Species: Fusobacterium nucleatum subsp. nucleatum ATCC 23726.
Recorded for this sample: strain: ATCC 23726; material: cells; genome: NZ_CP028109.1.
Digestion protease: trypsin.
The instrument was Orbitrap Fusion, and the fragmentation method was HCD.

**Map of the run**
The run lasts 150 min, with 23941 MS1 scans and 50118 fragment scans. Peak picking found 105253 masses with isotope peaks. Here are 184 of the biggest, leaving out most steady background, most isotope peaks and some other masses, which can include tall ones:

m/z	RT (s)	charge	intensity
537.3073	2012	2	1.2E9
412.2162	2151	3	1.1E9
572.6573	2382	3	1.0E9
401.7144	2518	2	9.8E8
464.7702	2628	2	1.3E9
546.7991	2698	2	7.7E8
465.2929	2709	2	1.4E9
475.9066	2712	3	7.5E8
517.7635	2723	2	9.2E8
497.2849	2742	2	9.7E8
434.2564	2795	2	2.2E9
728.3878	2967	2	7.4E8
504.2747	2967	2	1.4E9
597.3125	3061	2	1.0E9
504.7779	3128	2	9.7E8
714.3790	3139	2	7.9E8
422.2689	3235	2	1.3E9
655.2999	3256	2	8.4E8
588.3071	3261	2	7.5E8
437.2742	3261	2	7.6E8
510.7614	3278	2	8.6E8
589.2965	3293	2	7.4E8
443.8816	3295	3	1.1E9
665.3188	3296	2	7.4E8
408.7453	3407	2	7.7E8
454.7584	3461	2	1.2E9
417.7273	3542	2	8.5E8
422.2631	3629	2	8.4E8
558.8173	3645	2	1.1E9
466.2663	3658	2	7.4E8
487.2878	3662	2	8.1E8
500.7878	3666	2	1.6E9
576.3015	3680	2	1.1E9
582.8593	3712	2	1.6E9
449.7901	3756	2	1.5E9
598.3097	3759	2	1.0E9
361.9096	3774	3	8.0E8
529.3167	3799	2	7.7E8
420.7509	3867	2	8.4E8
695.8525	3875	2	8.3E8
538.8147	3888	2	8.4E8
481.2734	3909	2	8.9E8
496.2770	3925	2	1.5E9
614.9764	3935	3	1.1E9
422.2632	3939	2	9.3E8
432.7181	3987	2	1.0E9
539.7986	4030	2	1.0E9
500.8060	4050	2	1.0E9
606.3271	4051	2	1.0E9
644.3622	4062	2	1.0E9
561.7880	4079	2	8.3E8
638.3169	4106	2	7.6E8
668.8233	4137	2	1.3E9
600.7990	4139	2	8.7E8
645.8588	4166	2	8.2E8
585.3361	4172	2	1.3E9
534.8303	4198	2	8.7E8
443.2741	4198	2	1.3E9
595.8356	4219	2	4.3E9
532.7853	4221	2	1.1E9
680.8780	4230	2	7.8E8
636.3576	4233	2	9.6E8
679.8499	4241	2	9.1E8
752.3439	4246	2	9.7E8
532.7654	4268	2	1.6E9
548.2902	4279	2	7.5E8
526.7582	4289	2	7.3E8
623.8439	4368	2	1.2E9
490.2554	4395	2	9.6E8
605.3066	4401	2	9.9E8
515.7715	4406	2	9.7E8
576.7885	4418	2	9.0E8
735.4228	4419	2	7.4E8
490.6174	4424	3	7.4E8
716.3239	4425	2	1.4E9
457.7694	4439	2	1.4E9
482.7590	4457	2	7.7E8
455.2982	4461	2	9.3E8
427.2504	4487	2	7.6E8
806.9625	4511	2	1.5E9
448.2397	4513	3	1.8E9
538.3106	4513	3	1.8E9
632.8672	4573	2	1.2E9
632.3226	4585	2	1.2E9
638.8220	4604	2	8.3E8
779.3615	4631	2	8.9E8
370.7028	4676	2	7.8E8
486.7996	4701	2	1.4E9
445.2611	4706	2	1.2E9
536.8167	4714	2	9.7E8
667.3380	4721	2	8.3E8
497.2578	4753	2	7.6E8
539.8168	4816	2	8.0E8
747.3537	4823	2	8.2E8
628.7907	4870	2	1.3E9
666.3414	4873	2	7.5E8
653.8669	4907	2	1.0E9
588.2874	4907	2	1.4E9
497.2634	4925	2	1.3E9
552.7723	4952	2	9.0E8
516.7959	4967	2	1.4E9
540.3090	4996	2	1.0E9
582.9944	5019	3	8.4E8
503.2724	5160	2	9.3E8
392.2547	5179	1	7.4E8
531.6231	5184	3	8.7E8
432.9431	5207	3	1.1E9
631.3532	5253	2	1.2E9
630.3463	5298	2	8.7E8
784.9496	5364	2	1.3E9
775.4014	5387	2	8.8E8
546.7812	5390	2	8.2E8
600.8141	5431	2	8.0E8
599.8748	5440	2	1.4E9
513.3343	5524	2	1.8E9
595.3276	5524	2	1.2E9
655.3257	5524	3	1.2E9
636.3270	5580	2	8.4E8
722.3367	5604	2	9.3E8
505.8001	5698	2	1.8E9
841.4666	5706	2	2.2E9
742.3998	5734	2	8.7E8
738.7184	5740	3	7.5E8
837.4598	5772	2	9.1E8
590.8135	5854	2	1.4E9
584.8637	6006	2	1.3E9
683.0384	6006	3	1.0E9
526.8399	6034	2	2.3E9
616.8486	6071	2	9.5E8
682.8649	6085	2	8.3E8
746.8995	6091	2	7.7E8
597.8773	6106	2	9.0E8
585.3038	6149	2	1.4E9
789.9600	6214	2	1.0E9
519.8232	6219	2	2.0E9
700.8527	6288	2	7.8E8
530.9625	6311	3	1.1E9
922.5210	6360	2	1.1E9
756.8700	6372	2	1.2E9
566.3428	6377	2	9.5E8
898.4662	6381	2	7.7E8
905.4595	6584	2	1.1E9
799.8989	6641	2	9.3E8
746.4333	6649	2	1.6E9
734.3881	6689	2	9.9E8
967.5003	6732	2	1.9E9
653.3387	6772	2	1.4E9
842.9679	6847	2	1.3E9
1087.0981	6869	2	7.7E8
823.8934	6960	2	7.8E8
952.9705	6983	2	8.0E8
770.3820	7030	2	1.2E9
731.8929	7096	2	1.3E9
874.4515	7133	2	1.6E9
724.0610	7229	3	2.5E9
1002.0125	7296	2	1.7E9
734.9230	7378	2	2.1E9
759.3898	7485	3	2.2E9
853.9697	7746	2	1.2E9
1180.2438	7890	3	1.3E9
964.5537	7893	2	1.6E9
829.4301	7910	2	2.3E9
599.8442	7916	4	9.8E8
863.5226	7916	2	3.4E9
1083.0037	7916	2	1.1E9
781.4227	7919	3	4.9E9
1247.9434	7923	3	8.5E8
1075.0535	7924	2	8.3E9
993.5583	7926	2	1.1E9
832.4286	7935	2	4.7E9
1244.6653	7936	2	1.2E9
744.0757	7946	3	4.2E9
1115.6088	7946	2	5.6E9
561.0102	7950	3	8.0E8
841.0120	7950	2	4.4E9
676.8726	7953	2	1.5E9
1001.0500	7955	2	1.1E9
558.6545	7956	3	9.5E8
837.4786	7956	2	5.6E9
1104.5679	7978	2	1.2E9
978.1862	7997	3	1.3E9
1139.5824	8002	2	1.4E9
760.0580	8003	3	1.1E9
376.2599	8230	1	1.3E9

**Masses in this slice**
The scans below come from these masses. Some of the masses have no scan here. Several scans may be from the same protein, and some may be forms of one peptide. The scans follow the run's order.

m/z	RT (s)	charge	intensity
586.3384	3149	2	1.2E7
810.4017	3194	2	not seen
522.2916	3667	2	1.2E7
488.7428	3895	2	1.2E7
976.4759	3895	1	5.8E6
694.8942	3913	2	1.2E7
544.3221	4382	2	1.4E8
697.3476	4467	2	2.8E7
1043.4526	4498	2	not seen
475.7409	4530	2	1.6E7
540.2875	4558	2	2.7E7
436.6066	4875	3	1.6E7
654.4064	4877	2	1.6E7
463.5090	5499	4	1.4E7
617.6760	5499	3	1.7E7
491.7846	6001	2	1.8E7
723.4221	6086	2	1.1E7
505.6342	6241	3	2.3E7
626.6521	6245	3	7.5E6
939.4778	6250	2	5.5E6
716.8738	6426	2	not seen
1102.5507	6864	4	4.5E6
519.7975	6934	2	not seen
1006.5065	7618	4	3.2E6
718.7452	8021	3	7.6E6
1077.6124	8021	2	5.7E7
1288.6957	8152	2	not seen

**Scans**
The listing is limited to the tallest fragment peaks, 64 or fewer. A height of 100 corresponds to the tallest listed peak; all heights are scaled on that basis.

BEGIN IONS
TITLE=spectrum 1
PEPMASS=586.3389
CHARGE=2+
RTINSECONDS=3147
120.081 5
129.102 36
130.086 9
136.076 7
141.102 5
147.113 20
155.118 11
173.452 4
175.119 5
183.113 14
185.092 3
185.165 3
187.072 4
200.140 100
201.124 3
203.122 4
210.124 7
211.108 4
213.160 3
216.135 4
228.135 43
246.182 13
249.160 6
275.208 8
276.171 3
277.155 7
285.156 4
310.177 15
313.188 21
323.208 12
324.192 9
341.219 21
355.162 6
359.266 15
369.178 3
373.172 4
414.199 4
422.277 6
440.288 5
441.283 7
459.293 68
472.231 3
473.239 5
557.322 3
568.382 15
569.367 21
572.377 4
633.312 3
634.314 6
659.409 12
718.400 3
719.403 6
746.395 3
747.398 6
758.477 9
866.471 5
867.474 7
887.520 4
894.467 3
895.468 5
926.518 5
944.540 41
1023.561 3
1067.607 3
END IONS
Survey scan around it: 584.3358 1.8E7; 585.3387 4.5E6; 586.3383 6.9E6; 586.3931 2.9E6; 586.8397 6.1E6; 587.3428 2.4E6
Peaks accounted for: [(147.113, "y_1 +K"), (275.208, "y_2 +K"), (459.293, "y_4 +PS"), (572.377, "y_5 +I"), (659.409, "y_6 +S"), (758.477, "y_7 +V"), (887.520, "y_8 +E"), (944.540, "y_9 +G"), (228.135, "b_2 +NI"), (285.156, "b_3 +G"), (414.199, "b_4 +E"), (129.102, "y_1-H2O"), (130.086, "y_1-NH3"), (441.283, "y_4-H2O"), (210.124, "b_2-H2O"), (211.108, "b_2-NH3"), (200.140, "a_2"), (183.113, "internal-SI-H2O"), (185.092, "internal-PS"), (187.072, "internal-GE"), (201.124, "internal-SI"), (216.135, "internal-SK"), (313.188, "internal-PSK"), (373.172, "internal-GEVS")]
Putative peptide: NIGEVSIPSKK
Probability: 99%
From: MORN repeat protein (HMPREF0397_0588, D5RBK3)

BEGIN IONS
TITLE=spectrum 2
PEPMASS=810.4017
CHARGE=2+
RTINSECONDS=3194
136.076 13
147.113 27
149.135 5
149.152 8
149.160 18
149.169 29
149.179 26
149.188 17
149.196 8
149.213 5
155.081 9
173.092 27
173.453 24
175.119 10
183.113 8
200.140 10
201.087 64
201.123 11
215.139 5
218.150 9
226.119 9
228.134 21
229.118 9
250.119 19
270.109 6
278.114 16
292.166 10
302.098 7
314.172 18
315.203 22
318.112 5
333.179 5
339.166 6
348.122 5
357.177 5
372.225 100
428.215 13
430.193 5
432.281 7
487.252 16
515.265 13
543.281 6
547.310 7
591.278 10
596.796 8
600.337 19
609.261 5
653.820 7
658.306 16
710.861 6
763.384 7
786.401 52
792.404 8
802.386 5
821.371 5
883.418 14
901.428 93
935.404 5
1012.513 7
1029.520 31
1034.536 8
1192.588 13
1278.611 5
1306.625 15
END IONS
Peaks accounted for: [(147.113, "y_1 +K"), (218.150, "y_2 +A"), (315.203, "y_3 +P"), (372.225, "y_4 +G"), (487.252, "y_5 +D"), (600.337, "y_6 +L"), (786.401, "y_8 +GE"), (901.428, "y_9 +N(deam)"), (1029.520, "y_10 +K"), (515.265, "y_10^2"), (1192.588, "y_11 +Y"), (596.796, "y_11^2"), (1306.625, "y_12 +N"), (653.820, "y_12^2"), (201.087, "b_2 +AE"), (314.172, "b_3 +I"), (428.215, "b_4 +N"), (591.278, "b_5 +Y"), (200.140, "y_2-H2O"), (201.123, "y_2-NH3"), (883.418, "y_9-H2O"), (173.092, "a_2"), (155.081, "internal-GP"), (226.119, "internal-GPA"), (228.134, "internal-IN"), (229.118, "internal-LD"), (250.119, "internal-NY-CO"), (270.109, "internal-DGP"), (278.114, "internal-NY"), (292.166, "internal-YK"), (302.098, "internal-N(deam)GE"), (339.166, "internal-EIN-H2O"), (357.177, "internal-EIN"), (430.193, "internal-KN(deam)GE"), (136.076, "Y immonium")]
Putative peptide: AEINYKN(deam)GELDGPAK
Probability: 99%
From: MORN repeat protein (HMPREF0397_0588, D5RBK3)

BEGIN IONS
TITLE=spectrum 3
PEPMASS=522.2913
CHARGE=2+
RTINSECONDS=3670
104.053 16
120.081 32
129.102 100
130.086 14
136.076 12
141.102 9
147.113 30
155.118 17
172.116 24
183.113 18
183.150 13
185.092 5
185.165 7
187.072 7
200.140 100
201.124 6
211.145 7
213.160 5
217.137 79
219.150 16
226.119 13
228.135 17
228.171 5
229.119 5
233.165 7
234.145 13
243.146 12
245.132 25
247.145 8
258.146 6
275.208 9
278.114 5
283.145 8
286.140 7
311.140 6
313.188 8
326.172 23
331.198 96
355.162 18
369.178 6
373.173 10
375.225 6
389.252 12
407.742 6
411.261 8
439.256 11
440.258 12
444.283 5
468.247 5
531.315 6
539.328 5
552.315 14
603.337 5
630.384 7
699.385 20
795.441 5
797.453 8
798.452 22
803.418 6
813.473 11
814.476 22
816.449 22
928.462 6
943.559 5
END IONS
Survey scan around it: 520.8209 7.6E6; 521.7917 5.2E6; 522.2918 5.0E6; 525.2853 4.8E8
Against scan 1, this peptide measures about 128.10 Da lighter. Recurring here: that scan's b_2 and y_1. Shifted by that mass: that scan's y_4 to 331.198 (y_3 here), y_5 to 444.283 (y_4 here), y_6 to 531.315 (y_5 here), y_7 to 630.384 (y_6 here), y_9 to 816.449 (y_8 here).
Peaks accounted for: [(147.113, "y_1 +K"), (234.145, "y_2 +S"), (331.198, "y_3 +P"), (444.283, "y_4 +I"), (531.315, "y_5 +S"), (630.384, "y_6 +V"), (816.449, "y_8 +GE"), (228.135, "b_2 +NI"), (129.102, "y_1-H2O"), (130.086, "y_1-NH3"), (313.188, "y_3-H2O"), (200.140, "a_2"), (286.140, "internal-GEV"), (373.173, "internal-GEVS")]
Putative peptide: NIGEVSIPSK
Probability: 99%
From: MORN repeat protein (HMPREF0397_0588, D5RBK3)

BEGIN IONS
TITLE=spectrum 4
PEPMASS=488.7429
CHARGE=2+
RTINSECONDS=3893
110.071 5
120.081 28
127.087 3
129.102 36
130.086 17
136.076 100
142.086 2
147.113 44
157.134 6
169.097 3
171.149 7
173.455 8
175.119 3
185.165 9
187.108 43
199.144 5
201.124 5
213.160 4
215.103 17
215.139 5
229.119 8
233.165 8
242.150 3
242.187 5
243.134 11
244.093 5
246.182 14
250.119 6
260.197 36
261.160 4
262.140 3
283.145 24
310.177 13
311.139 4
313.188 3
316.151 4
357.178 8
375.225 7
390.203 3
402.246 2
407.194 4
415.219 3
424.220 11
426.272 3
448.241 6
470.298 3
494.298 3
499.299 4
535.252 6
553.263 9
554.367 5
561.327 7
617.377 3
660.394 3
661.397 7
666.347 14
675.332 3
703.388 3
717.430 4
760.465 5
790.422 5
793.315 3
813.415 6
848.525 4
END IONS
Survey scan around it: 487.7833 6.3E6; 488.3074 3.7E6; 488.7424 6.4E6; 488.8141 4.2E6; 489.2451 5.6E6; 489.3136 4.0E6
Peaks accounted for: [(147.113, "y_1 +K"), (310.177, "y_2 +Y"), (666.347, "y_5 +IEN"), (813.415, "y_6 +F"), (311.139, "b_2 +YF"), (424.220, "b_3 +I"), (553.263, "b_4 +E"), (129.102, "y_1-H2O"), (130.086, "y_1-NH3"), (407.194, "y_3-NH3"), (535.252, "b_4-H2O"), (283.145, "a_2"), (215.139, "internal-IE-CO"), (233.165, "internal-FI-CO"), (243.134, "internal-IE"), (244.093, "internal-EN"), (261.160, "internal-FI"), (357.178, "internal-IEN"), (390.203, "internal-FIE"), (120.081, "F immonium"), (136.076, "Y immonium")]
Putative peptide: YFIENYK
Probability: 95%
Other candidates: FYLENYK (confidence 5%)
Different peptides fit this precursor.
From: Uncharacterized protein (HMPREF0397_1321, D5RDN6)
Probably co-isolated: VYYNHSGFPGGIR/3 at m/z 489.58, with y_1 175.119, y_4 402.246, y_5 499.299, y_7 703.388, y_8 790.422

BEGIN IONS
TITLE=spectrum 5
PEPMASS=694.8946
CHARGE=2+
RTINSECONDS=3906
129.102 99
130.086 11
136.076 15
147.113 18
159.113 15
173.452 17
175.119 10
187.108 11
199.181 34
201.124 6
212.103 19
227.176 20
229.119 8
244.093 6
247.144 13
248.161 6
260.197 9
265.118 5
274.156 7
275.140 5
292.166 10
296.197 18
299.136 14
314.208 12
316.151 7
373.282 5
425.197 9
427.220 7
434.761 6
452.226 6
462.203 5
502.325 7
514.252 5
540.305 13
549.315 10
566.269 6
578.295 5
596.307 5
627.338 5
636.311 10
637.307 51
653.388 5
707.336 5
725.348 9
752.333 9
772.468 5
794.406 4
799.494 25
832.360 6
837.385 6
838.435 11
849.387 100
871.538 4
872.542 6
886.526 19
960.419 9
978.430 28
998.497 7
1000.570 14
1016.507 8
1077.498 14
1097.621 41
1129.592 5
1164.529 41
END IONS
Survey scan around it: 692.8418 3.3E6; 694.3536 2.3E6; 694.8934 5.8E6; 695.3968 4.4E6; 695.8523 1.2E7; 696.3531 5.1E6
Peaks accounted for: [(147.113, "y_1 +K"), (260.197, "y_2 +I"), (373.282, "y_3 +L"), (502.325, "y_4 +E"), (799.494, "y_7 +PTV"), (886.526, "y_8 +S"), (1000.570, "y_9 +N"), (1097.621, "y_10 +P"), (549.315, "y_10^2"), (292.166, "b_2 +KY"), (1016.507, "b_9"), (1129.592, "b_10 +L"), (129.102, "y_1-H2O"), (130.086, "y_1-NH3"), (434.761, "y_8-H2O^2"), (540.305, "y_10-H2O^2"), (274.156, "b_2-H2O"), (275.140, "b_2-NH3"), (998.497, "b_9-H2O"), (299.136, "internal-PNS"), (427.220, "internal-PTVE"), (596.307, "internal-PNSPTV"), (653.388, "internal-PTVELI"), (136.076, "Y immonium")]
Putative peptide: KYPNSPTVELIK
Probability: 99%
From: Uncharacterized protein (HMPREF0397_1321, D5RDN6)

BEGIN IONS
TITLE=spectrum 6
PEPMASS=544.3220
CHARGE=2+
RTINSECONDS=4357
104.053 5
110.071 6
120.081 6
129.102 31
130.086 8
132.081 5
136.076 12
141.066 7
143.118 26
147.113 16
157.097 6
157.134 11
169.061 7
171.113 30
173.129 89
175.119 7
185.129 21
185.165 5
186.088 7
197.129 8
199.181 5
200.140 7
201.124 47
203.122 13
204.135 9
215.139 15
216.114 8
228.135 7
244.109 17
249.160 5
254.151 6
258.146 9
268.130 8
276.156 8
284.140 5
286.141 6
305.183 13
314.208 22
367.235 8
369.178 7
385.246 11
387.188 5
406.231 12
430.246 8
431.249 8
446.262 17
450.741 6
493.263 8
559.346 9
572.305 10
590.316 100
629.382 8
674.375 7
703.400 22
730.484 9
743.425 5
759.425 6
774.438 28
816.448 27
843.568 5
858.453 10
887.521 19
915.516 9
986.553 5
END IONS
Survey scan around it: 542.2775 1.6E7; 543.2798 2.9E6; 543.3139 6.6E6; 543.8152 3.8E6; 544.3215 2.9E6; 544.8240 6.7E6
Peaks accounted for: [(147.113, "y_1 +K"), (204.135, "y_2 +G"), (305.183, "y_3 +T"), (406.231, "y_4 +T"), (493.263, "y_5 +S"), (590.316, "y_6 +P"), (703.400, "y_7 +L"), (774.438, "y_8 +A"), (887.521, "y_9 +I"), (201.124, "b_2 +SI"), (314.208, "b_3 +I"), (385.246, "b_4 +A"), (129.102, "y_1-H2O"), (130.086, "y_1-NH3"), (572.305, "y_6-H2O"), (367.235, "b_4-H2O"), (173.129, "a_2"), (157.134, "internal-IA-CO"), (185.129, "internal-IA"), (268.130, "internal-PST-H2O"), (286.141, "internal-PST"), (387.188, "internal-PSTT")]
Putative peptide: SIIALPSTTGK
Probability: 99%
From: 4-hydroxybutyrate coenzyme A transferase (cat, D5RAM8)

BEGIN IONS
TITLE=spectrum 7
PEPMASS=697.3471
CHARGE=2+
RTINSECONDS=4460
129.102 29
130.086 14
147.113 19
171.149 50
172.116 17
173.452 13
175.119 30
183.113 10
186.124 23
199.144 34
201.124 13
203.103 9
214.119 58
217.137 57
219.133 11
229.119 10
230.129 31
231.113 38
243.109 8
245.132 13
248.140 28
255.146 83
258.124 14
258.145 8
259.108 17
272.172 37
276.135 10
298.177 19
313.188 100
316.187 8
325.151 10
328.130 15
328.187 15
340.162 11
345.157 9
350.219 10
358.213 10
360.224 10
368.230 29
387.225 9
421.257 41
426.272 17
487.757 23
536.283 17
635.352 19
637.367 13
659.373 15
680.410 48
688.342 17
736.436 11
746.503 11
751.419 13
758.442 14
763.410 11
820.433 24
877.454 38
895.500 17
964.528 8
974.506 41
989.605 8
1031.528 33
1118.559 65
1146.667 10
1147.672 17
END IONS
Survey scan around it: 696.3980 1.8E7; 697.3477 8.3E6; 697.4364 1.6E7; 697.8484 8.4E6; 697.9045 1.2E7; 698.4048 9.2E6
Peaks accounted for: [(175.119, "y_1 +R"), (421.257, "y_3 +FV"), (536.283, "y_4 +D"), (635.352, "y_5 +V"), (763.410, "y_6 +Q"), (820.433, "y_7 +G"), (877.454, "y_8 +G"), (974.506, "y_9 +P"), (487.757, "y_9^2"), (1031.528, "y_10 +G"), (1118.559, "y_11 +S"), (276.135, "b_2 +QF"), (258.124, "b_2-H2O"), (259.108, "b_2-NH3"), (345.157, "b_3-H2O"), (248.140, "a_2"), (688.342, "precursor-H2O^2"), (243.109, "internal-GGQ"), (340.162, "internal-PGGQ")]
Putative peptide: QFSGPGGQVDFVR
Probability: 99%
From: 4-hydroxybutyrate coenzyme A transferase (cat, D5RAM8)
Probably co-isolated: TTLALHVIAEAQK/2 at m/z 697.90, with y_1 147.113, b_2 203.103, b_3 316.187, b_4 387.225, b_6 637.367, y_6 659.373, b_7 736.436, y_7 758.442, y_8 895.500

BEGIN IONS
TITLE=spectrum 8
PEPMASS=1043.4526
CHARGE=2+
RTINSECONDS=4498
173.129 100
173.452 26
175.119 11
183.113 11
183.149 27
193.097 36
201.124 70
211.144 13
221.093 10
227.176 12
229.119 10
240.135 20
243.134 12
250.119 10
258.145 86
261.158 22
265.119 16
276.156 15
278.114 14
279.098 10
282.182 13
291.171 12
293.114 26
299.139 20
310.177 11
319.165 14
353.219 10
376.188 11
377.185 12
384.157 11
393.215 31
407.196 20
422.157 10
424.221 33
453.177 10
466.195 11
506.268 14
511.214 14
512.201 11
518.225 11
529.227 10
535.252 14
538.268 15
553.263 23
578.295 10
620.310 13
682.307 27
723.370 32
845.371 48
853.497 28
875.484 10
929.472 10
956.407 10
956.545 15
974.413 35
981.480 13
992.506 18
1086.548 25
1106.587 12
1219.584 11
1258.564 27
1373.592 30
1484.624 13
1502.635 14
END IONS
Peaks accounted for: [(310.177, "y_2 +YK"), (424.221, "y_3 +N"), (553.263, "y_4 +E"), (682.307, "y_5 +E"), (845.371, "y_6 +Y"), (974.413, "y_7 +E"), (1258.564, "y_10 +GNL"), (1373.592, "y_11 +N(deam)"), (1502.635, "y_12 +E"), (201.124, "b_2 +SI"), (258.145, "b_3 +G"), (407.196, "y_3-NH3"), (535.252, "y_4-H2O"), (956.407, "y_7-H2O"), (1484.624, "y_12-H2O"), (183.113, "b_2-H2O"), (240.135, "b_3-H2O"), (173.129, "a_2"), (193.097, "internal-GY-CO"), (221.093, "internal-GY"), (243.134, "internal-LE"), (250.119, "internal-NY-CO"), (265.119, "internal-YE-CO"), (278.114, "internal-NY"), (293.114, "internal-YE"), (384.157, "internal-GYY"), (422.157, "internal-EYE")]
Putative peptide: SIGYYEN(deam)GNLEYEENYK
Probability: 99%
From: MORN repeat protein (HMPREF0397_0588, D5RBK3)

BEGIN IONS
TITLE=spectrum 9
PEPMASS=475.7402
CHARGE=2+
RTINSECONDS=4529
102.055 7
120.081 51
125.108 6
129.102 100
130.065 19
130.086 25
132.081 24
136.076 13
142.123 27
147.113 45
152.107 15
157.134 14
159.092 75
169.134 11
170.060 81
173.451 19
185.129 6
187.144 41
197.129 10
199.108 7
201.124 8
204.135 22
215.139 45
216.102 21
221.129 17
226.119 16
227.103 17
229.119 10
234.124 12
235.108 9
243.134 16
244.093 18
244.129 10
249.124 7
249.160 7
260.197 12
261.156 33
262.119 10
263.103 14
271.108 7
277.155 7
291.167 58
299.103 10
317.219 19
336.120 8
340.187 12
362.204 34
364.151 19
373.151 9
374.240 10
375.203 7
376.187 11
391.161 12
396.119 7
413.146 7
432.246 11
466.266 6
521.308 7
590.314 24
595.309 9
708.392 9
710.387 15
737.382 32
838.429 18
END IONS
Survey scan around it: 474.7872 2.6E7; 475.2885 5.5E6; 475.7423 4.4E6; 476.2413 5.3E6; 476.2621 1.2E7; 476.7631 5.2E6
Peaks accounted for: [(147.113, "y_1 +K"), (261.156, "y_2 +N"), (374.240, "y_3 +L"), (521.308, "y_4 +F"), (129.102, "y_1-H2O"), (130.086, "y_1-NH3"), (244.129, "y_2-NH3"), (413.146, "b_3-NH3"), (373.151, "internal-ENF-H2O"), (375.203, "internal-NFL"), (391.161, "internal-ENF"), (102.055, "E immonium"), (120.081, "F immonium"), (159.092, "W immonium")]
Putative peptide: WENFLNK
Probability: 99%
From: Uncharacterized protein (HMPREF0397_1321, D5RDN6)
Probably co-isolated: LTFDLASGK/2 at m/z 476.26, with y_2 204.135, b_2 215.139, y_3 291.167, y_4 362.204, b_5 590.314, y_7 737.382, y_8 838.429

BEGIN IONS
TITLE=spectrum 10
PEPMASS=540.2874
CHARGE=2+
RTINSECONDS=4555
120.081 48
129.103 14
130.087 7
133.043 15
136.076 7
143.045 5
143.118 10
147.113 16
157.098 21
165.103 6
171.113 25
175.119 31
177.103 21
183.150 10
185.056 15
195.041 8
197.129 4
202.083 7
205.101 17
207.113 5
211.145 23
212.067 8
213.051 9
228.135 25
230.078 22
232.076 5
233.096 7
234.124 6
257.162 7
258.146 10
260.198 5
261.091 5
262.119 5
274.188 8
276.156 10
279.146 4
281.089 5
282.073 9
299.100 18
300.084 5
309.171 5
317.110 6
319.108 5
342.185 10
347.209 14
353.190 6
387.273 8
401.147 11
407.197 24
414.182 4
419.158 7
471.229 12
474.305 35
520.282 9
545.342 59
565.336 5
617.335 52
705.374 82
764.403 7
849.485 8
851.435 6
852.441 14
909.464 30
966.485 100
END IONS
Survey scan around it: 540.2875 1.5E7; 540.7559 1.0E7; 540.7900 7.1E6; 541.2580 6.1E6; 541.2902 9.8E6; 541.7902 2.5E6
Peaks accounted for: [(175.119, "y_1 +R"), (274.188, "y_2 +V"), (387.273, "y_3 +L"), (474.305, "y_4 +S"), (545.342, "y_5 +A"), (705.374, "y_6 +C(cam)"), (353.190, "y_6^2"), (852.441, "y_7 +F"), (909.464, "y_8 +G"), (966.485, "y_9 +G"), (171.113, "b_2 +IG"), (228.135, "b_3 +G"), (257.162, "y_2-NH3"), (143.118, "a_2"), (232.076, "internal-C(cam)A"), (262.119, "internal-GGF"), (319.108, "internal-C(cam)AS"), (120.081, "F immonium"), (133.043, "C(cam) immonium")]
Putative peptide: IGGFC(cam)ASLVR
Probability: 99%
From: 4-hydroxybutyrate coenzyme A transferase (cat, D5RAM8)
Probably co-isolated: DNSFPLMEK/2 at m/z 540.76, with y_1 147.113, b_2 230.078, y_2 276.156, b_3 317.110, y_3 407.197, y_4 520.282, y_5 617.335, y_6 764.403, y_7 851.435

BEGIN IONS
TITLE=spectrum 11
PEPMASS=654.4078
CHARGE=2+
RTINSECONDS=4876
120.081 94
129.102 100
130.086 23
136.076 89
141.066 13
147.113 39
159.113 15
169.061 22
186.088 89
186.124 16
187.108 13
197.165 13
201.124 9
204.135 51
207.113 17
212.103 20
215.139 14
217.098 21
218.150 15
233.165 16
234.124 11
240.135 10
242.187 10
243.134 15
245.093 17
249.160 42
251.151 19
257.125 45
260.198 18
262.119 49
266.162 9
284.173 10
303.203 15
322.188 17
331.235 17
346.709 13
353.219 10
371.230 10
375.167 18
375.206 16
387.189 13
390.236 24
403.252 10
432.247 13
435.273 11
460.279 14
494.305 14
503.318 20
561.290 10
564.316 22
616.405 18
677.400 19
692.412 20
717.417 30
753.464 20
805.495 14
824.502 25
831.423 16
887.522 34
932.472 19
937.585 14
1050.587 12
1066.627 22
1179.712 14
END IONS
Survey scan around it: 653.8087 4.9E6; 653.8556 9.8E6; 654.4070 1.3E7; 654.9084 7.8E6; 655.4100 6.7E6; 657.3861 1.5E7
Peaks accounted for: [(147.113, "y_1 +K"), (204.135, "y_2 +G"), (303.203, "y_3 +V"), (390.236, "y_4 +S"), (503.318, "y_5 +L"), (616.405, "y_6 +L"), (753.464, "y_7 +H"), (824.502, "y_8 +A"), (937.585, "y_9 +I"), (1066.627, "y_10 +E"), (1179.712, "y_11 +L"), (242.187, "b_2 +KL"), (371.230, "b_3 +E"), (692.412, "b_6 +IAH"), (346.709, "b_6^2"), (805.495, "b_7 +L"), (403.252, "b_7^2"), (129.102, "y_1-H2O"), (130.086, "y_1-NH3"), (186.124, "y_2-H2O"), (187.108, "y_2-NH3"), (353.219, "b_3-H2O"), (494.305, "b_9-H2O^2"), (322.188, "internal-IAH"), (435.273, "internal-IAHL")]
Putative peptide: KLEIAHLLSVGK
Probability: 99%
From: 4-hydroxybutyrate coenzyme A transferase (cat, D5RAM8)

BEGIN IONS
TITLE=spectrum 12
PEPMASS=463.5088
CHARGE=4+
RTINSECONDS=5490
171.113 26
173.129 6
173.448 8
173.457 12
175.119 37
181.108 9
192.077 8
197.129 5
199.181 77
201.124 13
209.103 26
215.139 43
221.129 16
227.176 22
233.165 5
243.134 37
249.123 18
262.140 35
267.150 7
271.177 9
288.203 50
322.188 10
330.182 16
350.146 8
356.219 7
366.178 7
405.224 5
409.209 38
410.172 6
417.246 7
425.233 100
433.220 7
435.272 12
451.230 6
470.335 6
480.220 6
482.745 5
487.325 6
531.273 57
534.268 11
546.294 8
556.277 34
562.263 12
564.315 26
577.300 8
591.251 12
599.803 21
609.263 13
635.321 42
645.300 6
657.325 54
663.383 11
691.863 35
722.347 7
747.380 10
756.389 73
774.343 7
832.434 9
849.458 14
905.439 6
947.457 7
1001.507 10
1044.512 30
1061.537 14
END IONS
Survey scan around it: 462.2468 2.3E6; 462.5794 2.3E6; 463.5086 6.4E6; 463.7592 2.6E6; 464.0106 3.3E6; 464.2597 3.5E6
Peaks accounted for: [(175.119, "y_1 +R"), (288.203, "y_2 +L"), (417.246, "y_3 +E"), (546.294, "y_4 +E"), (849.458, "y_6 +FR"), (425.233, "y_6^2"), (482.745, "y_7^2 +D"), (1061.537, "y_8 +P"), (531.273, "y_8^2"), (599.803, "y_9^2 +H"), (635.321, "y_10^2 +A"), (691.863, "y_11^2 +I"), (756.389, "y_12^2 +E"), (227.176, "b_2 +LL"), (271.177, "y_2-NH3"), (832.434, "y_6-NH3"), (947.457, "y_7-NH3"), (1044.512, "y_8-NH3"), (747.380, "y_12-H2O^2"), (199.181, "a_2"), (181.108, "internal-AH-CO"), (209.103, "internal-AH"), (215.139, "internal-IE-CO"), (243.134, "internal-IE"), (322.188, "internal-IAH"), (350.146, "internal-HPD"), (356.219, "internal-LIE"), (433.220, "internal-FRE"), (451.230, "internal-EIAH"), (562.263, "internal-FREE"), (645.300, "internal-PDFRE"), (774.343, "internal-PDFREE")]
Putative peptide: LLIEIAHPDFREELR
Probability: 99%
From: 4-hydroxybutyrate coenzyme A transferase (cat, D5RAM8)
Probably co-isolated: EVHNELVEFLR/3 at m/z 462.25, with b_3 366.178, y_3 435.272, b_4 480.220, y_4 564.315, b_5 609.263, y_5 663.383, b_6 722.347

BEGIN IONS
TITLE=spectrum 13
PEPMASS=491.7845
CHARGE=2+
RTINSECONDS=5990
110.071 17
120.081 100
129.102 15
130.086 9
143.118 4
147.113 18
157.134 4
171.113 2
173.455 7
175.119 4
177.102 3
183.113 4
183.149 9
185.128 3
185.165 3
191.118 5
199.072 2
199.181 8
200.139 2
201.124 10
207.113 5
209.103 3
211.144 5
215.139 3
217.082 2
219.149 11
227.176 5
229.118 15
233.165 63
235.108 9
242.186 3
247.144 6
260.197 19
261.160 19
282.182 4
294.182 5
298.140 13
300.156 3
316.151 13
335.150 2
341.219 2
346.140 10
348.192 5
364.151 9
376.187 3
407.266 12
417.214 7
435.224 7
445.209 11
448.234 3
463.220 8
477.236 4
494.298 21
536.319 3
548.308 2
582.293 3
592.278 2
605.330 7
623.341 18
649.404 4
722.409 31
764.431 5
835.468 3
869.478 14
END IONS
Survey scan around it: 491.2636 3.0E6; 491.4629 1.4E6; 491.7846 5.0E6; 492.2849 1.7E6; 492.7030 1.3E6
Peaks accounted for: [(147.113, "y_1 +K"), (260.197, "y_2 +L"), (407.266, "y_3 +F"), (494.298, "y_4 +S"), (623.341, "y_5 +E"), (722.409, "y_6 +V"), (869.478, "y_7 +F"), (261.160, "b_2 +LF"), (129.102, "y_1-H2O"), (130.086, "y_1-NH3"), (242.186, "y_2-H2O"), (605.330, "y_5-H2O"), (233.165, "a_2"), (199.072, "internal-ES-H2O"), (201.124, "internal-VE-CO"), (207.113, "internal-SF-CO"), (217.082, "internal-ES"), (219.149, "internal-FV-CO"), (229.118, "internal-VE"), (235.108, "internal-SF"), (247.144, "internal-FV"), (298.140, "internal-VES-H2O"), (316.151, "internal-VES"), (346.140, "internal-ESF-H2O"), (348.192, "internal-SFL"), (364.151, "internal-ESF"), (376.187, "internal-FVE"), (463.220, "internal-FVES"), (477.236, "internal-ESFL"), (120.081, "F immonium")]
Putative peptide: LFVESFLK
Probability: 99%
From: Uncharacterized protein (HMPREF0397_1321, D5RDN6)

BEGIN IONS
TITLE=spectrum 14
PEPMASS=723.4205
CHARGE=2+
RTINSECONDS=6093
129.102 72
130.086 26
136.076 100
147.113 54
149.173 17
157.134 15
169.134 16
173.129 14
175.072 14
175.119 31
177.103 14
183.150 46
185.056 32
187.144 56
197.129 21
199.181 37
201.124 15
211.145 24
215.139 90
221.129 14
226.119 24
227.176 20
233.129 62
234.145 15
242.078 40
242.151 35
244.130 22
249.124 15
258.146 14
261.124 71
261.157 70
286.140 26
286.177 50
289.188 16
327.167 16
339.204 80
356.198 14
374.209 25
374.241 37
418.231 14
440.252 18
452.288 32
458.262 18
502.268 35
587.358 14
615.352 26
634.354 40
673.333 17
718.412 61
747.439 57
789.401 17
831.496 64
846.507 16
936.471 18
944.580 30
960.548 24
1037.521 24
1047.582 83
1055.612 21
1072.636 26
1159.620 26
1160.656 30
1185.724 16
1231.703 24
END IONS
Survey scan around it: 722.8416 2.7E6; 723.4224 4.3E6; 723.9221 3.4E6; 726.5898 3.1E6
Peaks accounted for: [(147.113, "y_1 +K"), (261.157, "y_2 +N"), (374.241, "y_3 +L"), (718.412, "y_7"), (831.496, "y_8 +I"), (944.580, "y_9 +I"), (1072.636, "y_10 +Q"), (1185.724, "y_11 +I"), (261.124, "b_2 +YP"), (374.209, "b_3 +I"), (502.268, "b_4 +Q"), (615.352, "b_5 +I"), (129.102, "y_1-H2O"), (130.086, "y_1-NH3"), (244.130, "y_2-NH3"), (1055.612, "y_10-NH3"), (356.198, "b_3-H2O"), (233.129, "a_2"), (587.358, "a_5"), (258.146, "internal-IGS"), (339.204, "internal-PIQ"), (452.288, "internal-PIQI"), (136.076, "Y immonium")]
Putative peptide: YPIQIIGSSILNK
Probability: 99%
From: Uncharacterized protein (HMPREF0397_1321, D5RDN6)
Probably co-isolated: DSGFTFEELEAAK/2 at m/z 722.34, with y_3 289.188, y_4 418.231, y_7 789.401, y_8 936.471, y_9 1037.521

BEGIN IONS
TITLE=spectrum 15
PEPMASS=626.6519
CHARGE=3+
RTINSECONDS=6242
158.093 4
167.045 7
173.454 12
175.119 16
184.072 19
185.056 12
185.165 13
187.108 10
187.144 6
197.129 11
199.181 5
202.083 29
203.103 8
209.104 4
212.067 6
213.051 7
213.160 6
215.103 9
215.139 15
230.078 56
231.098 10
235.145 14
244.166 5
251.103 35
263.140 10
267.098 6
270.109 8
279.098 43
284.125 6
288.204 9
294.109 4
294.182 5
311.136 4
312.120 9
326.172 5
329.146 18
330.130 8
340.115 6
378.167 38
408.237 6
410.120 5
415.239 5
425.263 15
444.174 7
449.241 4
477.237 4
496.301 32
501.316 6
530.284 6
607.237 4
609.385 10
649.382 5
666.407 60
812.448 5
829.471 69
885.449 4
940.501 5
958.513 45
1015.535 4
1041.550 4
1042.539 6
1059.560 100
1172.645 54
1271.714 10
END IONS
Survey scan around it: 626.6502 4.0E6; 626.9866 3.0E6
Peaks accounted for: [(175.119, "y_1 +R"), (288.204, "y_2 +L"), (425.263, "y_3 +H"), (496.301, "y_4 +A"), (609.385, "y_5 +I"), (666.407, "y_6 +G"), (829.471, "y_7 +Y"), (415.239, "y_7^2"), (958.513, "y_8 +E"), (1059.560, "y_9 +T"), (530.284, "y_9^2"), (1172.645, "y_10 +I"), (1271.714, "y_11 +V"), (230.078, "b_2 +ND"), (329.146, "b_3 +V"), (444.174, "b_4 +D"), (607.237, "b_5 +Y"), (158.093, "y_1-NH3"), (408.237, "y_3-NH3"), (649.382, "y_6-NH3"), (812.448, "y_7-NH3"), (940.501, "y_8-H2O"), (1041.550, "y_9-H2O"), (1042.539, "y_9-NH3"), (212.067, "b_2-H2O"), (213.051, "b_2-NH3"), (311.136, "b_3-H2O"), (312.120, "b_3-NH3"), (202.083, "a_2"), (185.165, "internal-VI-CO"), (187.108, "internal-DV-CO"), (187.144, "internal-IT-CO"), (197.129, "internal-IT-H2O"), (203.103, "internal-TE-CO"), (209.104, "internal-AH"), (213.160, "internal-VI"), (215.103, "internal-DV"), (215.139, "internal-IT"), (231.098, "internal-TE"), (235.145, "internal-YV-CO"), (251.103, "internal-DY-CO"), (263.140, "internal-YV"), (279.098, "internal-DY"), (330.130, "internal-DVD"), (378.167, "internal-VDY"), (477.237, "internal-VDYV")]
Putative peptide: NDVDYVITEYGIAHLR
Probability: 99%
From: 4-hydroxybutyrate coenzyme A transferase (cat, D5RAM8)

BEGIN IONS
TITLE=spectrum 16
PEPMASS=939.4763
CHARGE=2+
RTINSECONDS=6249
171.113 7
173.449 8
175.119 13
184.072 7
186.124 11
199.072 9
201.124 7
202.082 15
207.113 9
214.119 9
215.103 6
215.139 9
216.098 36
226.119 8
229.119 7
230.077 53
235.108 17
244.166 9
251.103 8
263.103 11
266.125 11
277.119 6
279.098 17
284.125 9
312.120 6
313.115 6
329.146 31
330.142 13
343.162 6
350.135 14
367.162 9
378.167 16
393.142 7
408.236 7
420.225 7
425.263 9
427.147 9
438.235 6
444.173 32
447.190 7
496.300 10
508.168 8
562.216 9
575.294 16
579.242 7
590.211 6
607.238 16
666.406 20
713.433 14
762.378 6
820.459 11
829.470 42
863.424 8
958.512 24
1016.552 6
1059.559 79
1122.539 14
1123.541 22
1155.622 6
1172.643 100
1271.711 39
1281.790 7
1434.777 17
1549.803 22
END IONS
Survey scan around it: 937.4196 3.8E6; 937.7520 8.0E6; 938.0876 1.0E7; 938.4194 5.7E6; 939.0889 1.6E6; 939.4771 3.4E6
Same neutral mass as scan 15, in a different charge state and at about the same time. Recurring here: that scan's y_3, y_4, y_6, y_7, y_8, y_9, y_10 and y_11.
Peaks accounted for: [(175.119, "y_1 +R"), (425.263, "y_3 +HL"), (496.300, "y_4 +A"), (666.406, "y_6 +GI"), (829.470, "y_7 +Y"), (958.512, "y_8 +E"), (1059.559, "y_9 +T"), (1172.643, "y_10 +I"), (1271.711, "y_11 +V"), (1434.777, "y_12 +Y"), (1549.803, "y_13 +D"), (230.077, "b_2 +ND"), (329.146, "b_3 +V"), (444.173, "b_4 +D"), (607.238, "b_5 +Y"), (408.236, "y_3-NH3"), (1155.622, "y_10-NH3"), (312.120, "b_3-NH3"), (427.147, "b_4-NH3"), (590.211, "b_5-NH3"), (202.082, "a_2"), (579.242, "a_5"), (171.113, "internal-GI"), (215.103, "internal-DV"), (215.139, "internal-IT"), (251.103, "internal-DY-CO"), (279.098, "internal-DY"), (350.135, "internal-EYG"), (378.167, "internal-VDY")]
Putative peptide: NDVDYVITEYGIAHLR
Probability: 99%
From: 4-hydroxybutyrate coenzyme A transferase (cat, D5RAM8)

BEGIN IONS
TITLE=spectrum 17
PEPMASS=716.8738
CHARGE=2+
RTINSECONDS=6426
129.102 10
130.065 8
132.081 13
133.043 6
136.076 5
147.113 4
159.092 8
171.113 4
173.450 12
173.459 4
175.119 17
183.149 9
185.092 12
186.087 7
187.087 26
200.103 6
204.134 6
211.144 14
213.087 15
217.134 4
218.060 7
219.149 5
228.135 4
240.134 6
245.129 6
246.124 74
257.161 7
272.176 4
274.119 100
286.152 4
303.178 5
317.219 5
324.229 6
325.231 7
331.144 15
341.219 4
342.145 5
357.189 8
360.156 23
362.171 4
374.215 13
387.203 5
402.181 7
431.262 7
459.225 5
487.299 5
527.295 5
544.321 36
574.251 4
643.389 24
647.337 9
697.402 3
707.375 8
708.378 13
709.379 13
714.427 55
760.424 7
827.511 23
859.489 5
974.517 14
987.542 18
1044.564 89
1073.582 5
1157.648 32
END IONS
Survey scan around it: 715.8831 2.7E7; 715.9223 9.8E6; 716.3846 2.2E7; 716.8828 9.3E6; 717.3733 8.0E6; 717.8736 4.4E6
Peaks accounted for: [(147.113, "y_1 +K"), (204.134, "y_2 +G"), (317.219, "y_3 +L"), (431.262, "y_4 +N"), (647.337, "y_6 +SE"), (760.424, "y_7 +L"), (859.489, "y_8 +V"), (974.517, "y_9 +D"), (1073.582, "y_10 +V"), (213.087, "b_2 +DP"), (360.156, "b_3 +F"), (459.225, "b_4 +V"), (574.251, "b_5 +D"), (129.102, "y_1-H2O"), (342.145, "b_3-H2O"), (185.092, "a_2")]
Putative peptide: DPFVDVLSENLGK
Probability: 90%
From: Uncharacterized protein (HMPREF0397_1321, D5RDN6)
Probably co-isolated: SWIGC(cam)IAVGIAQR/2 at m/z 715.88, with y_1 175.119, b_2 274.119, y_2 303.178, y_3 374.215, b_3 387.203, y_4 487.299, y_5 544.321, y_6 643.389, y_7 714.427, y_8 827.511, y_9 987.542, y_10 1044.564, y_11 1157.648

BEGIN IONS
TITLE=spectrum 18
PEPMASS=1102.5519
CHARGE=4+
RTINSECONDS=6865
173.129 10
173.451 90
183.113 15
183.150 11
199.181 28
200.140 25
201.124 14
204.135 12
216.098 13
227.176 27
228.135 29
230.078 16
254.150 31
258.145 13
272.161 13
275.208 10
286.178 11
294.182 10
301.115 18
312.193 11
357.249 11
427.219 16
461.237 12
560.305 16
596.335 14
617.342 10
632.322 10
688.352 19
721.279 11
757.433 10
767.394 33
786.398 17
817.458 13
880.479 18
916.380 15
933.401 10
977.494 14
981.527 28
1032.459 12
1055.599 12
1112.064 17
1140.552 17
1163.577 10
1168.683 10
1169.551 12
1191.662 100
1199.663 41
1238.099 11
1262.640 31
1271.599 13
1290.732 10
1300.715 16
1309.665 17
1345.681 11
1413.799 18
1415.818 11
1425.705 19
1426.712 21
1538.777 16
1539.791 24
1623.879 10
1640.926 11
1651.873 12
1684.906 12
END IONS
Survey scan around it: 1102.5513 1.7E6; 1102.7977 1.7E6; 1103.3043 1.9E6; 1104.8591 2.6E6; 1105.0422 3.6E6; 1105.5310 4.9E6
Peaks accounted for: [(275.208, "y_2 +KK"), (767.394, "y_6"), (880.479, "y_7 +I"), (981.527, "y_8 +T"), (1191.662, "y_10 +PI"), (596.335, "y_10^2"), (1290.732, "y_11 +V"), (1112.064, "y_20^2"), (201.124, "b_2 +VT"), (272.161, "b_3 +A"), (1262.640, "b_11"), (1425.705, "b_12 +Y"), (1538.777, "b_13 +L"), (1651.873, "b_14 +L"), (183.113, "b_2-H2O"), (254.150, "b_3-H2O"), (173.129, "a_2"), (1623.879, "a_14"), (230.078, "internal-DGG"), (286.178, "internal-TAL"), (294.182, "internal-PTI-H2O"), (312.193, "internal-PTI"), (427.219, "internal-PTID"), (1426.712, "b_12 isotope"), (1539.791, "b_13 isotope")]
Putative peptide: VTALLNSYREDYLLGMENTPTIDGGYDNVPITIYEEAKK selected as M+1
Probability: 85%
From: Uncharacterized protein (HMPREF0397_1321, D5RDN6)

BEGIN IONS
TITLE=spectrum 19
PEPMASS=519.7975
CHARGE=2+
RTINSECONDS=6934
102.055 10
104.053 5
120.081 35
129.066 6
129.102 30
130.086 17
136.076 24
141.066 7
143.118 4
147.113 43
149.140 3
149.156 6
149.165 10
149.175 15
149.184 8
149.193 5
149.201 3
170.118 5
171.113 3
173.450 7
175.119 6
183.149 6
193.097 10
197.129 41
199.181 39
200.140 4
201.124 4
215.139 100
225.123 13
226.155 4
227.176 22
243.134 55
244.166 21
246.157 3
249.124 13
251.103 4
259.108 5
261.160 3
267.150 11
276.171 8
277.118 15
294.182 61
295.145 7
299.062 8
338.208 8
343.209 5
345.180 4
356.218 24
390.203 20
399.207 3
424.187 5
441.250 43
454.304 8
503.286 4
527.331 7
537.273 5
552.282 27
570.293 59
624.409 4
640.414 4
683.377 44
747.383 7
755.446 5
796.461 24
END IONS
Peaks accounted for: [(147.113, "y_1 +K"), (294.182, "y_2 +F"), (441.250, "y_3 +F"), (570.293, "y_4 +E"), (683.377, "y_5 +I"), (796.461, "y_6 +L"), (243.134, "b_2 +EL"), (356.218, "b_3 +L"), (129.102, "y_1-H2O"), (130.086, "y_1-NH3"), (276.171, "y_2-H2O"), (552.282, "y_4-H2O"), (225.123, "b_2-H2O"), (338.208, "b_3-H2O"), (102.055, "a_1"), (215.139, "a_2"), (199.181, "internal-LL-CO"), (227.176, "internal-LL"), (249.124, "internal-EF-CO"), (259.108, "internal-EF-H2O"), (267.150, "internal-FF-CO"), (277.118, "internal-EF"), (295.145, "internal-FF"), (390.203, "internal-IEF"), (424.187, "internal-EFF"), (503.286, "internal-LIEF"), (537.273, "internal-IEFF"), (120.081, "F immonium")]
Putative peptide: ELLIEFFK
Probability: 99%
From: PD-(D/E)XK endonuclease-like domain-containing protein (HMPREF0397_0881, D5RCE6)

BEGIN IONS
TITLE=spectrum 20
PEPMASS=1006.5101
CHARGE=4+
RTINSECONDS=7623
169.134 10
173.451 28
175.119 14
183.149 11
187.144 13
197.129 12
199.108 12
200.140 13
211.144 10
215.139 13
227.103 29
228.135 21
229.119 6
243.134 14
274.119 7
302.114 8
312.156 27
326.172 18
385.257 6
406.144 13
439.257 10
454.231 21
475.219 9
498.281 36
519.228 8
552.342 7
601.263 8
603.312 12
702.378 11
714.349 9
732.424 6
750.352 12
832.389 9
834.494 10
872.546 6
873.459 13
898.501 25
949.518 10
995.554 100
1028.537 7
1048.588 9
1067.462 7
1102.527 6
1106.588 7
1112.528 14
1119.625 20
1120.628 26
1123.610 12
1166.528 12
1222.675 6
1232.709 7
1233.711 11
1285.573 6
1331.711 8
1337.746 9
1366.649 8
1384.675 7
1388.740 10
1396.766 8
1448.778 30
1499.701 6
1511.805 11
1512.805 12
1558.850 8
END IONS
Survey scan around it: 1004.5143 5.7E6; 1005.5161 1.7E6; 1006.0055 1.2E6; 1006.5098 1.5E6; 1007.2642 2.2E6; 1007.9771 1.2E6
Peaks accounted for: [(175.119, "y_1 +R"), (603.312, "y_5"), (702.378, "y_6 +V"), (898.501, "y_8 +PV"), (995.554, "y_9 +P"), (498.281, "y_9^2"), (1123.610, "y_10 +Q"), (1222.675, "y_11 +V"), (1448.778, "y_13 +PE"), (215.139, "b_2 +TL"), (1384.675, "b_12"), (1499.701, "b_13 +D"), (750.352, "b_13^2"), (1106.588, "y_10-NH3"), (197.129, "b_2-H2O"), (1366.649, "b_12-H2O"), (187.144, "a_2"), (326.172, "internal-PEV"), (439.257, "internal-IPEV"), (454.231, "internal-PEVQ")]
Putative peptide: TLGNC(cam)FVHIDNIDYIIEEDTPIPEVQPPVVGEIER selected as M+2
Probability: 90%
From: 4-hydroxybutyrate coenzyme A transferase (cat, D5RAM8)

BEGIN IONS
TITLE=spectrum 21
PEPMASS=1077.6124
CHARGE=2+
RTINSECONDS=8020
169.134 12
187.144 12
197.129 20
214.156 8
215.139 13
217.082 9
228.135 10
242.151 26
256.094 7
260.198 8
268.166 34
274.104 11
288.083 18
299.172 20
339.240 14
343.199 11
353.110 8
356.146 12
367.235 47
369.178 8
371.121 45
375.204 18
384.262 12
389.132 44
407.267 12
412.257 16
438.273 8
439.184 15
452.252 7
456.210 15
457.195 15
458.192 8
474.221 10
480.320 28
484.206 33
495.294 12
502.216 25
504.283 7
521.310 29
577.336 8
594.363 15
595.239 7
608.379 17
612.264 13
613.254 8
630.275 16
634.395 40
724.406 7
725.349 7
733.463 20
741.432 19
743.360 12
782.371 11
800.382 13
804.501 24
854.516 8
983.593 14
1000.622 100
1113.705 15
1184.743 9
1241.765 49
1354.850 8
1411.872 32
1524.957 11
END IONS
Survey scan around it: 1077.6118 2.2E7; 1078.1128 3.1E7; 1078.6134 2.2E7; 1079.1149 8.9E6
Peaks accounted for: [(260.198, "y_2 +LK"), (407.267, "y_3 +F"), (521.310, "y_4 +N"), (634.395, "y_5 +L"), (733.463, "y_6 +V"), (804.501, "y_7 +A"), (1000.622, "y_9 +PV"), (1113.705, "y_10 +I"), (1184.743, "y_11 +A"), (1241.765, "y_12 +G"), (1354.850, "y_13 +I"), (1411.872, "y_14 +G"), (1524.957, "y_15 +L"), (288.083, "b_3 +DGD"), (389.132, "b_4 +T"), (502.216, "b_5 +L"), (630.275, "b_6 +Q"), (743.360, "b_7 +L"), (800.382, "b_8 +G"), (504.283, "y_4-NH3"), (983.593, "y_9-NH3"), (371.121, "b_4-H2O"), (484.206, "b_5-H2O"), (612.264, "b_6-H2O"), (613.254, "b_6-NH3"), (725.349, "b_7-H2O"), (782.371, "b_8-H2O"), (474.221, "a_5"), (169.134, "internal-PV-CO"), (187.144, "internal-TL-CO"), (197.129, "internal-PV"), (214.156, "internal-LQ-CO"), (215.139, "internal-TL"), (217.082, "internal-DT"), (228.135, "internal-LN"), (242.151, "internal-LQ"), (256.094, "internal-GDT-H2O"), (268.166, "internal-PVA"), (274.104, "internal-GDT"), (299.172, "internal-QLG"), (343.199, "internal-TLQ"), (367.235, "internal-PVAV"), (375.204, "internal-LNF"), (412.257, "internal-LQLG"), (480.320, "internal-PVAVL"), (594.363, "internal-PVAVLN")]
Putative peptide: DGDTLQLGIGAIPVAVLNFLK
Probability: 99%
From: 4-hydroxybutyrate coenzyme A transferase (cat, D5RAM8)

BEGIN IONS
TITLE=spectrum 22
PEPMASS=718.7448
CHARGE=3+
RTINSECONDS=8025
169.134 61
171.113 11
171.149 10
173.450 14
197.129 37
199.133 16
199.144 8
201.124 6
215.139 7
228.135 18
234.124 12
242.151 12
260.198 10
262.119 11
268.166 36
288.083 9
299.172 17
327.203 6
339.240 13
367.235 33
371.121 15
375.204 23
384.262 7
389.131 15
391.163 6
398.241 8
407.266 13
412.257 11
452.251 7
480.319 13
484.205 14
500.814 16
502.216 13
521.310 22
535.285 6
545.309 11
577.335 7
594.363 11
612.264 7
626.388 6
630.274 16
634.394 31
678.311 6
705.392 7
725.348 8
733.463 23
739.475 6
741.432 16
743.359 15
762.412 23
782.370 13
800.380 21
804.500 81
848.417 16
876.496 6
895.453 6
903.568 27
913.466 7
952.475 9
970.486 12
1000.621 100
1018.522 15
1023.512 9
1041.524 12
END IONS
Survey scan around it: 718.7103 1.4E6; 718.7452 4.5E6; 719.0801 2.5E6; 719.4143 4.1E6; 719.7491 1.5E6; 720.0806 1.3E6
The same neutral mass as scan 21, at another charge and at about the same time. The peaks in common include that scan's b_8, y_2, y_3, y_4, y_5, y_6, y_7 and y_9.
Peaks accounted for: [(260.198, "y_2 +LK"), (407.266, "y_3 +F"), (521.310, "y_4 +N"), (634.394, "y_5 +L"), (733.463, "y_6 +V"), (367.235, "y_6^2"), (804.500, "y_7 +A"), (903.568, "y_8 +V"), (1000.621, "y_9 +P"), (500.814, "y_9^2"), (288.083, "b_3 +DGD"), (389.131, "b_4 +T"), (502.216, "b_5 +L"), (630.274, "b_6 +Q"), (743.359, "b_7 +L"), (800.380, "b_8 +G"), (913.466, "b_9 +I"), (970.486, "b_10 +G"), (1041.524, "b_11 +A"), (371.121, "b_4-H2O"), (484.205, "b_5-H2O"), (612.264, "b_6-H2O"), (725.348, "b_7-H2O"), (782.370, "b_8-H2O"), (895.453, "b_9-H2O"), (952.475, "b_10-H2O"), (1023.512, "b_11-H2O"), (169.134, "internal-PV-CO"), (171.113, "internal-LG"), (197.129, "internal-PV"), (215.139, "internal-TL"), (228.135, "internal-LN"), (234.124, "internal-NF-CO"), (242.151, "internal-LQ"), (262.119, "internal-NF"), (268.166, "internal-PVA"), (299.172, "internal-QLG"), (327.203, "internal-VLN"), (375.204, "internal-LNF"), (398.241, "internal-AVLN"), (412.257, "internal-LQLG"), (480.319, "internal-PVAVL"), (594.363, "internal-PVAVLN")]
Putative peptide: DGDTLQLGIGAIPVAVLNFLK
Probability: 99%
From: 4-hydroxybutyrate coenzyme A transferase (cat, D5RAM8)

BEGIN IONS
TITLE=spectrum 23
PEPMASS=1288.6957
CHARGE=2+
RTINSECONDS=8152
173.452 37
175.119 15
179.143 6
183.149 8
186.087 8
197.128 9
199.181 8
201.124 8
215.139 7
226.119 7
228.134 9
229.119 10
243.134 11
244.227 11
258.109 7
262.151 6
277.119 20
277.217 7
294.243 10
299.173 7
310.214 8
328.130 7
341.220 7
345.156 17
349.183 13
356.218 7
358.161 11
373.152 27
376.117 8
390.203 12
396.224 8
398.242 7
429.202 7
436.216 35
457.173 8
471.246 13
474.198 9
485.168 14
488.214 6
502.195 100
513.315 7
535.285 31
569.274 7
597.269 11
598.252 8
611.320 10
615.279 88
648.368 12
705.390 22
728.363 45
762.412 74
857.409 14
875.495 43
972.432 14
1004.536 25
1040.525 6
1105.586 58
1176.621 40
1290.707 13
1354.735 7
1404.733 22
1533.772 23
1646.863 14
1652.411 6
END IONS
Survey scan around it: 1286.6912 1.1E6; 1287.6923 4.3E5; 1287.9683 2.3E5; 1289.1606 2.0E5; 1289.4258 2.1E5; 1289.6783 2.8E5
Peaks accounted for: nothing assigned
Putative peptide: unassigned

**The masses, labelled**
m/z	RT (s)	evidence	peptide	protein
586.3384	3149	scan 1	NIGEVSIPSKK	MORN repeat protein (D5RBK3)
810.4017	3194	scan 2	AEINYKN(deam)GELDGPAK	MORN repeat protein (D5RBK3)
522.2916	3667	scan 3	NIGEVSIPSK	MORN repeat protein (D5RBK3)
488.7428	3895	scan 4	YFIENYK	Uncharacterized protein (D5RDN6)
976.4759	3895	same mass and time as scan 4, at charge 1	YFIENYK	Uncharacterized protein (D5RDN6)
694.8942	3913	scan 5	KYPNSPTVELIK	Uncharacterized protein (D5RDN6)
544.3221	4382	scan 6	SIIALPSTTGK	cat
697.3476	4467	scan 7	QFSGPGGQVDFVR	cat
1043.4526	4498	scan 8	SIGYYEN(deam)GNLEYEENYK	MORN repeat protein (D5RBK3)
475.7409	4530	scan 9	WENFLNK	Uncharacterized protein (D5RDN6)
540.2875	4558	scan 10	IGGFC(cam)ASLVR	cat
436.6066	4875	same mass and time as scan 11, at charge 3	KLEIAHLLSVGK	cat
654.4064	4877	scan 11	KLEIAHLLSVGK	cat
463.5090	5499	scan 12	LLIEIAHPDFREELR	cat
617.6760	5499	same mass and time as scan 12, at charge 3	LLIEIAHPDFREELR	cat
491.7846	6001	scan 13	LFVESFLK	Uncharacterized protein (D5RDN6)
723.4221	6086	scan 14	YPIQIIGSSILNK	Uncharacterized protein (D5RDN6)
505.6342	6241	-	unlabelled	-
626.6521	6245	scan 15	NDVDYVITEYGIAHLR	cat
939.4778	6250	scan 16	NDVDYVITEYGIAHLR	cat
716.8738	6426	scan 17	DPFVDVLSENLGK	Uncharacterized protein (D5RDN6)
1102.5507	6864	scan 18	VTALLNSYREDYLLGMENTPTIDGGYDNVPITIYEEAKK selected as M+1	Uncharacterized protein (D5RDN6)
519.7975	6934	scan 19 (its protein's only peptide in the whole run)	ELLIEFFK	PD-(D/E)XK endonuclease-like domain-containing protein (D5RCE6) (rests on one peptide)
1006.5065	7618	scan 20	TLGNC(cam)FVHIDNIDYIIEEDTPIPEVQPPVVGEIER selected as M+2	cat
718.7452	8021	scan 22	DGDTLQLGIGAIPVAVLNFLK	cat
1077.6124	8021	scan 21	DGDTLQLGIGAIPVAVLNFLK	cat
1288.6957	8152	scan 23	unlabelled	-

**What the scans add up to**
- Scans 1, 2, 3 and 8: 4 peptides of MORN repeat protein (HMPREF0397_0588, D5RBK3). These scans cover residues 101-117, 136-150 and 200-210 of its 351 residues.
- Scans 4, 5, 9, 13, 14, 17 and 18: 7 peptides of Uncharacterized protein (HMPREF0397_1321, D5RDN6). These scans cover residues 183-189, 199-237, 245-263, 282-294, 328-340 and 458-465 of its 506 residues.
- Scans 6, 7, 10, 11, 12, 15, 16, 20, 21 and 22: 8 peptides of 4-hydroxybutyrate coenzyme A transferase (cat, D5RAM8). These scans cover residues 53-64, 164-198, 200-230, 332-344, 354-364, 385-400 and 410-424 of its 434 residues.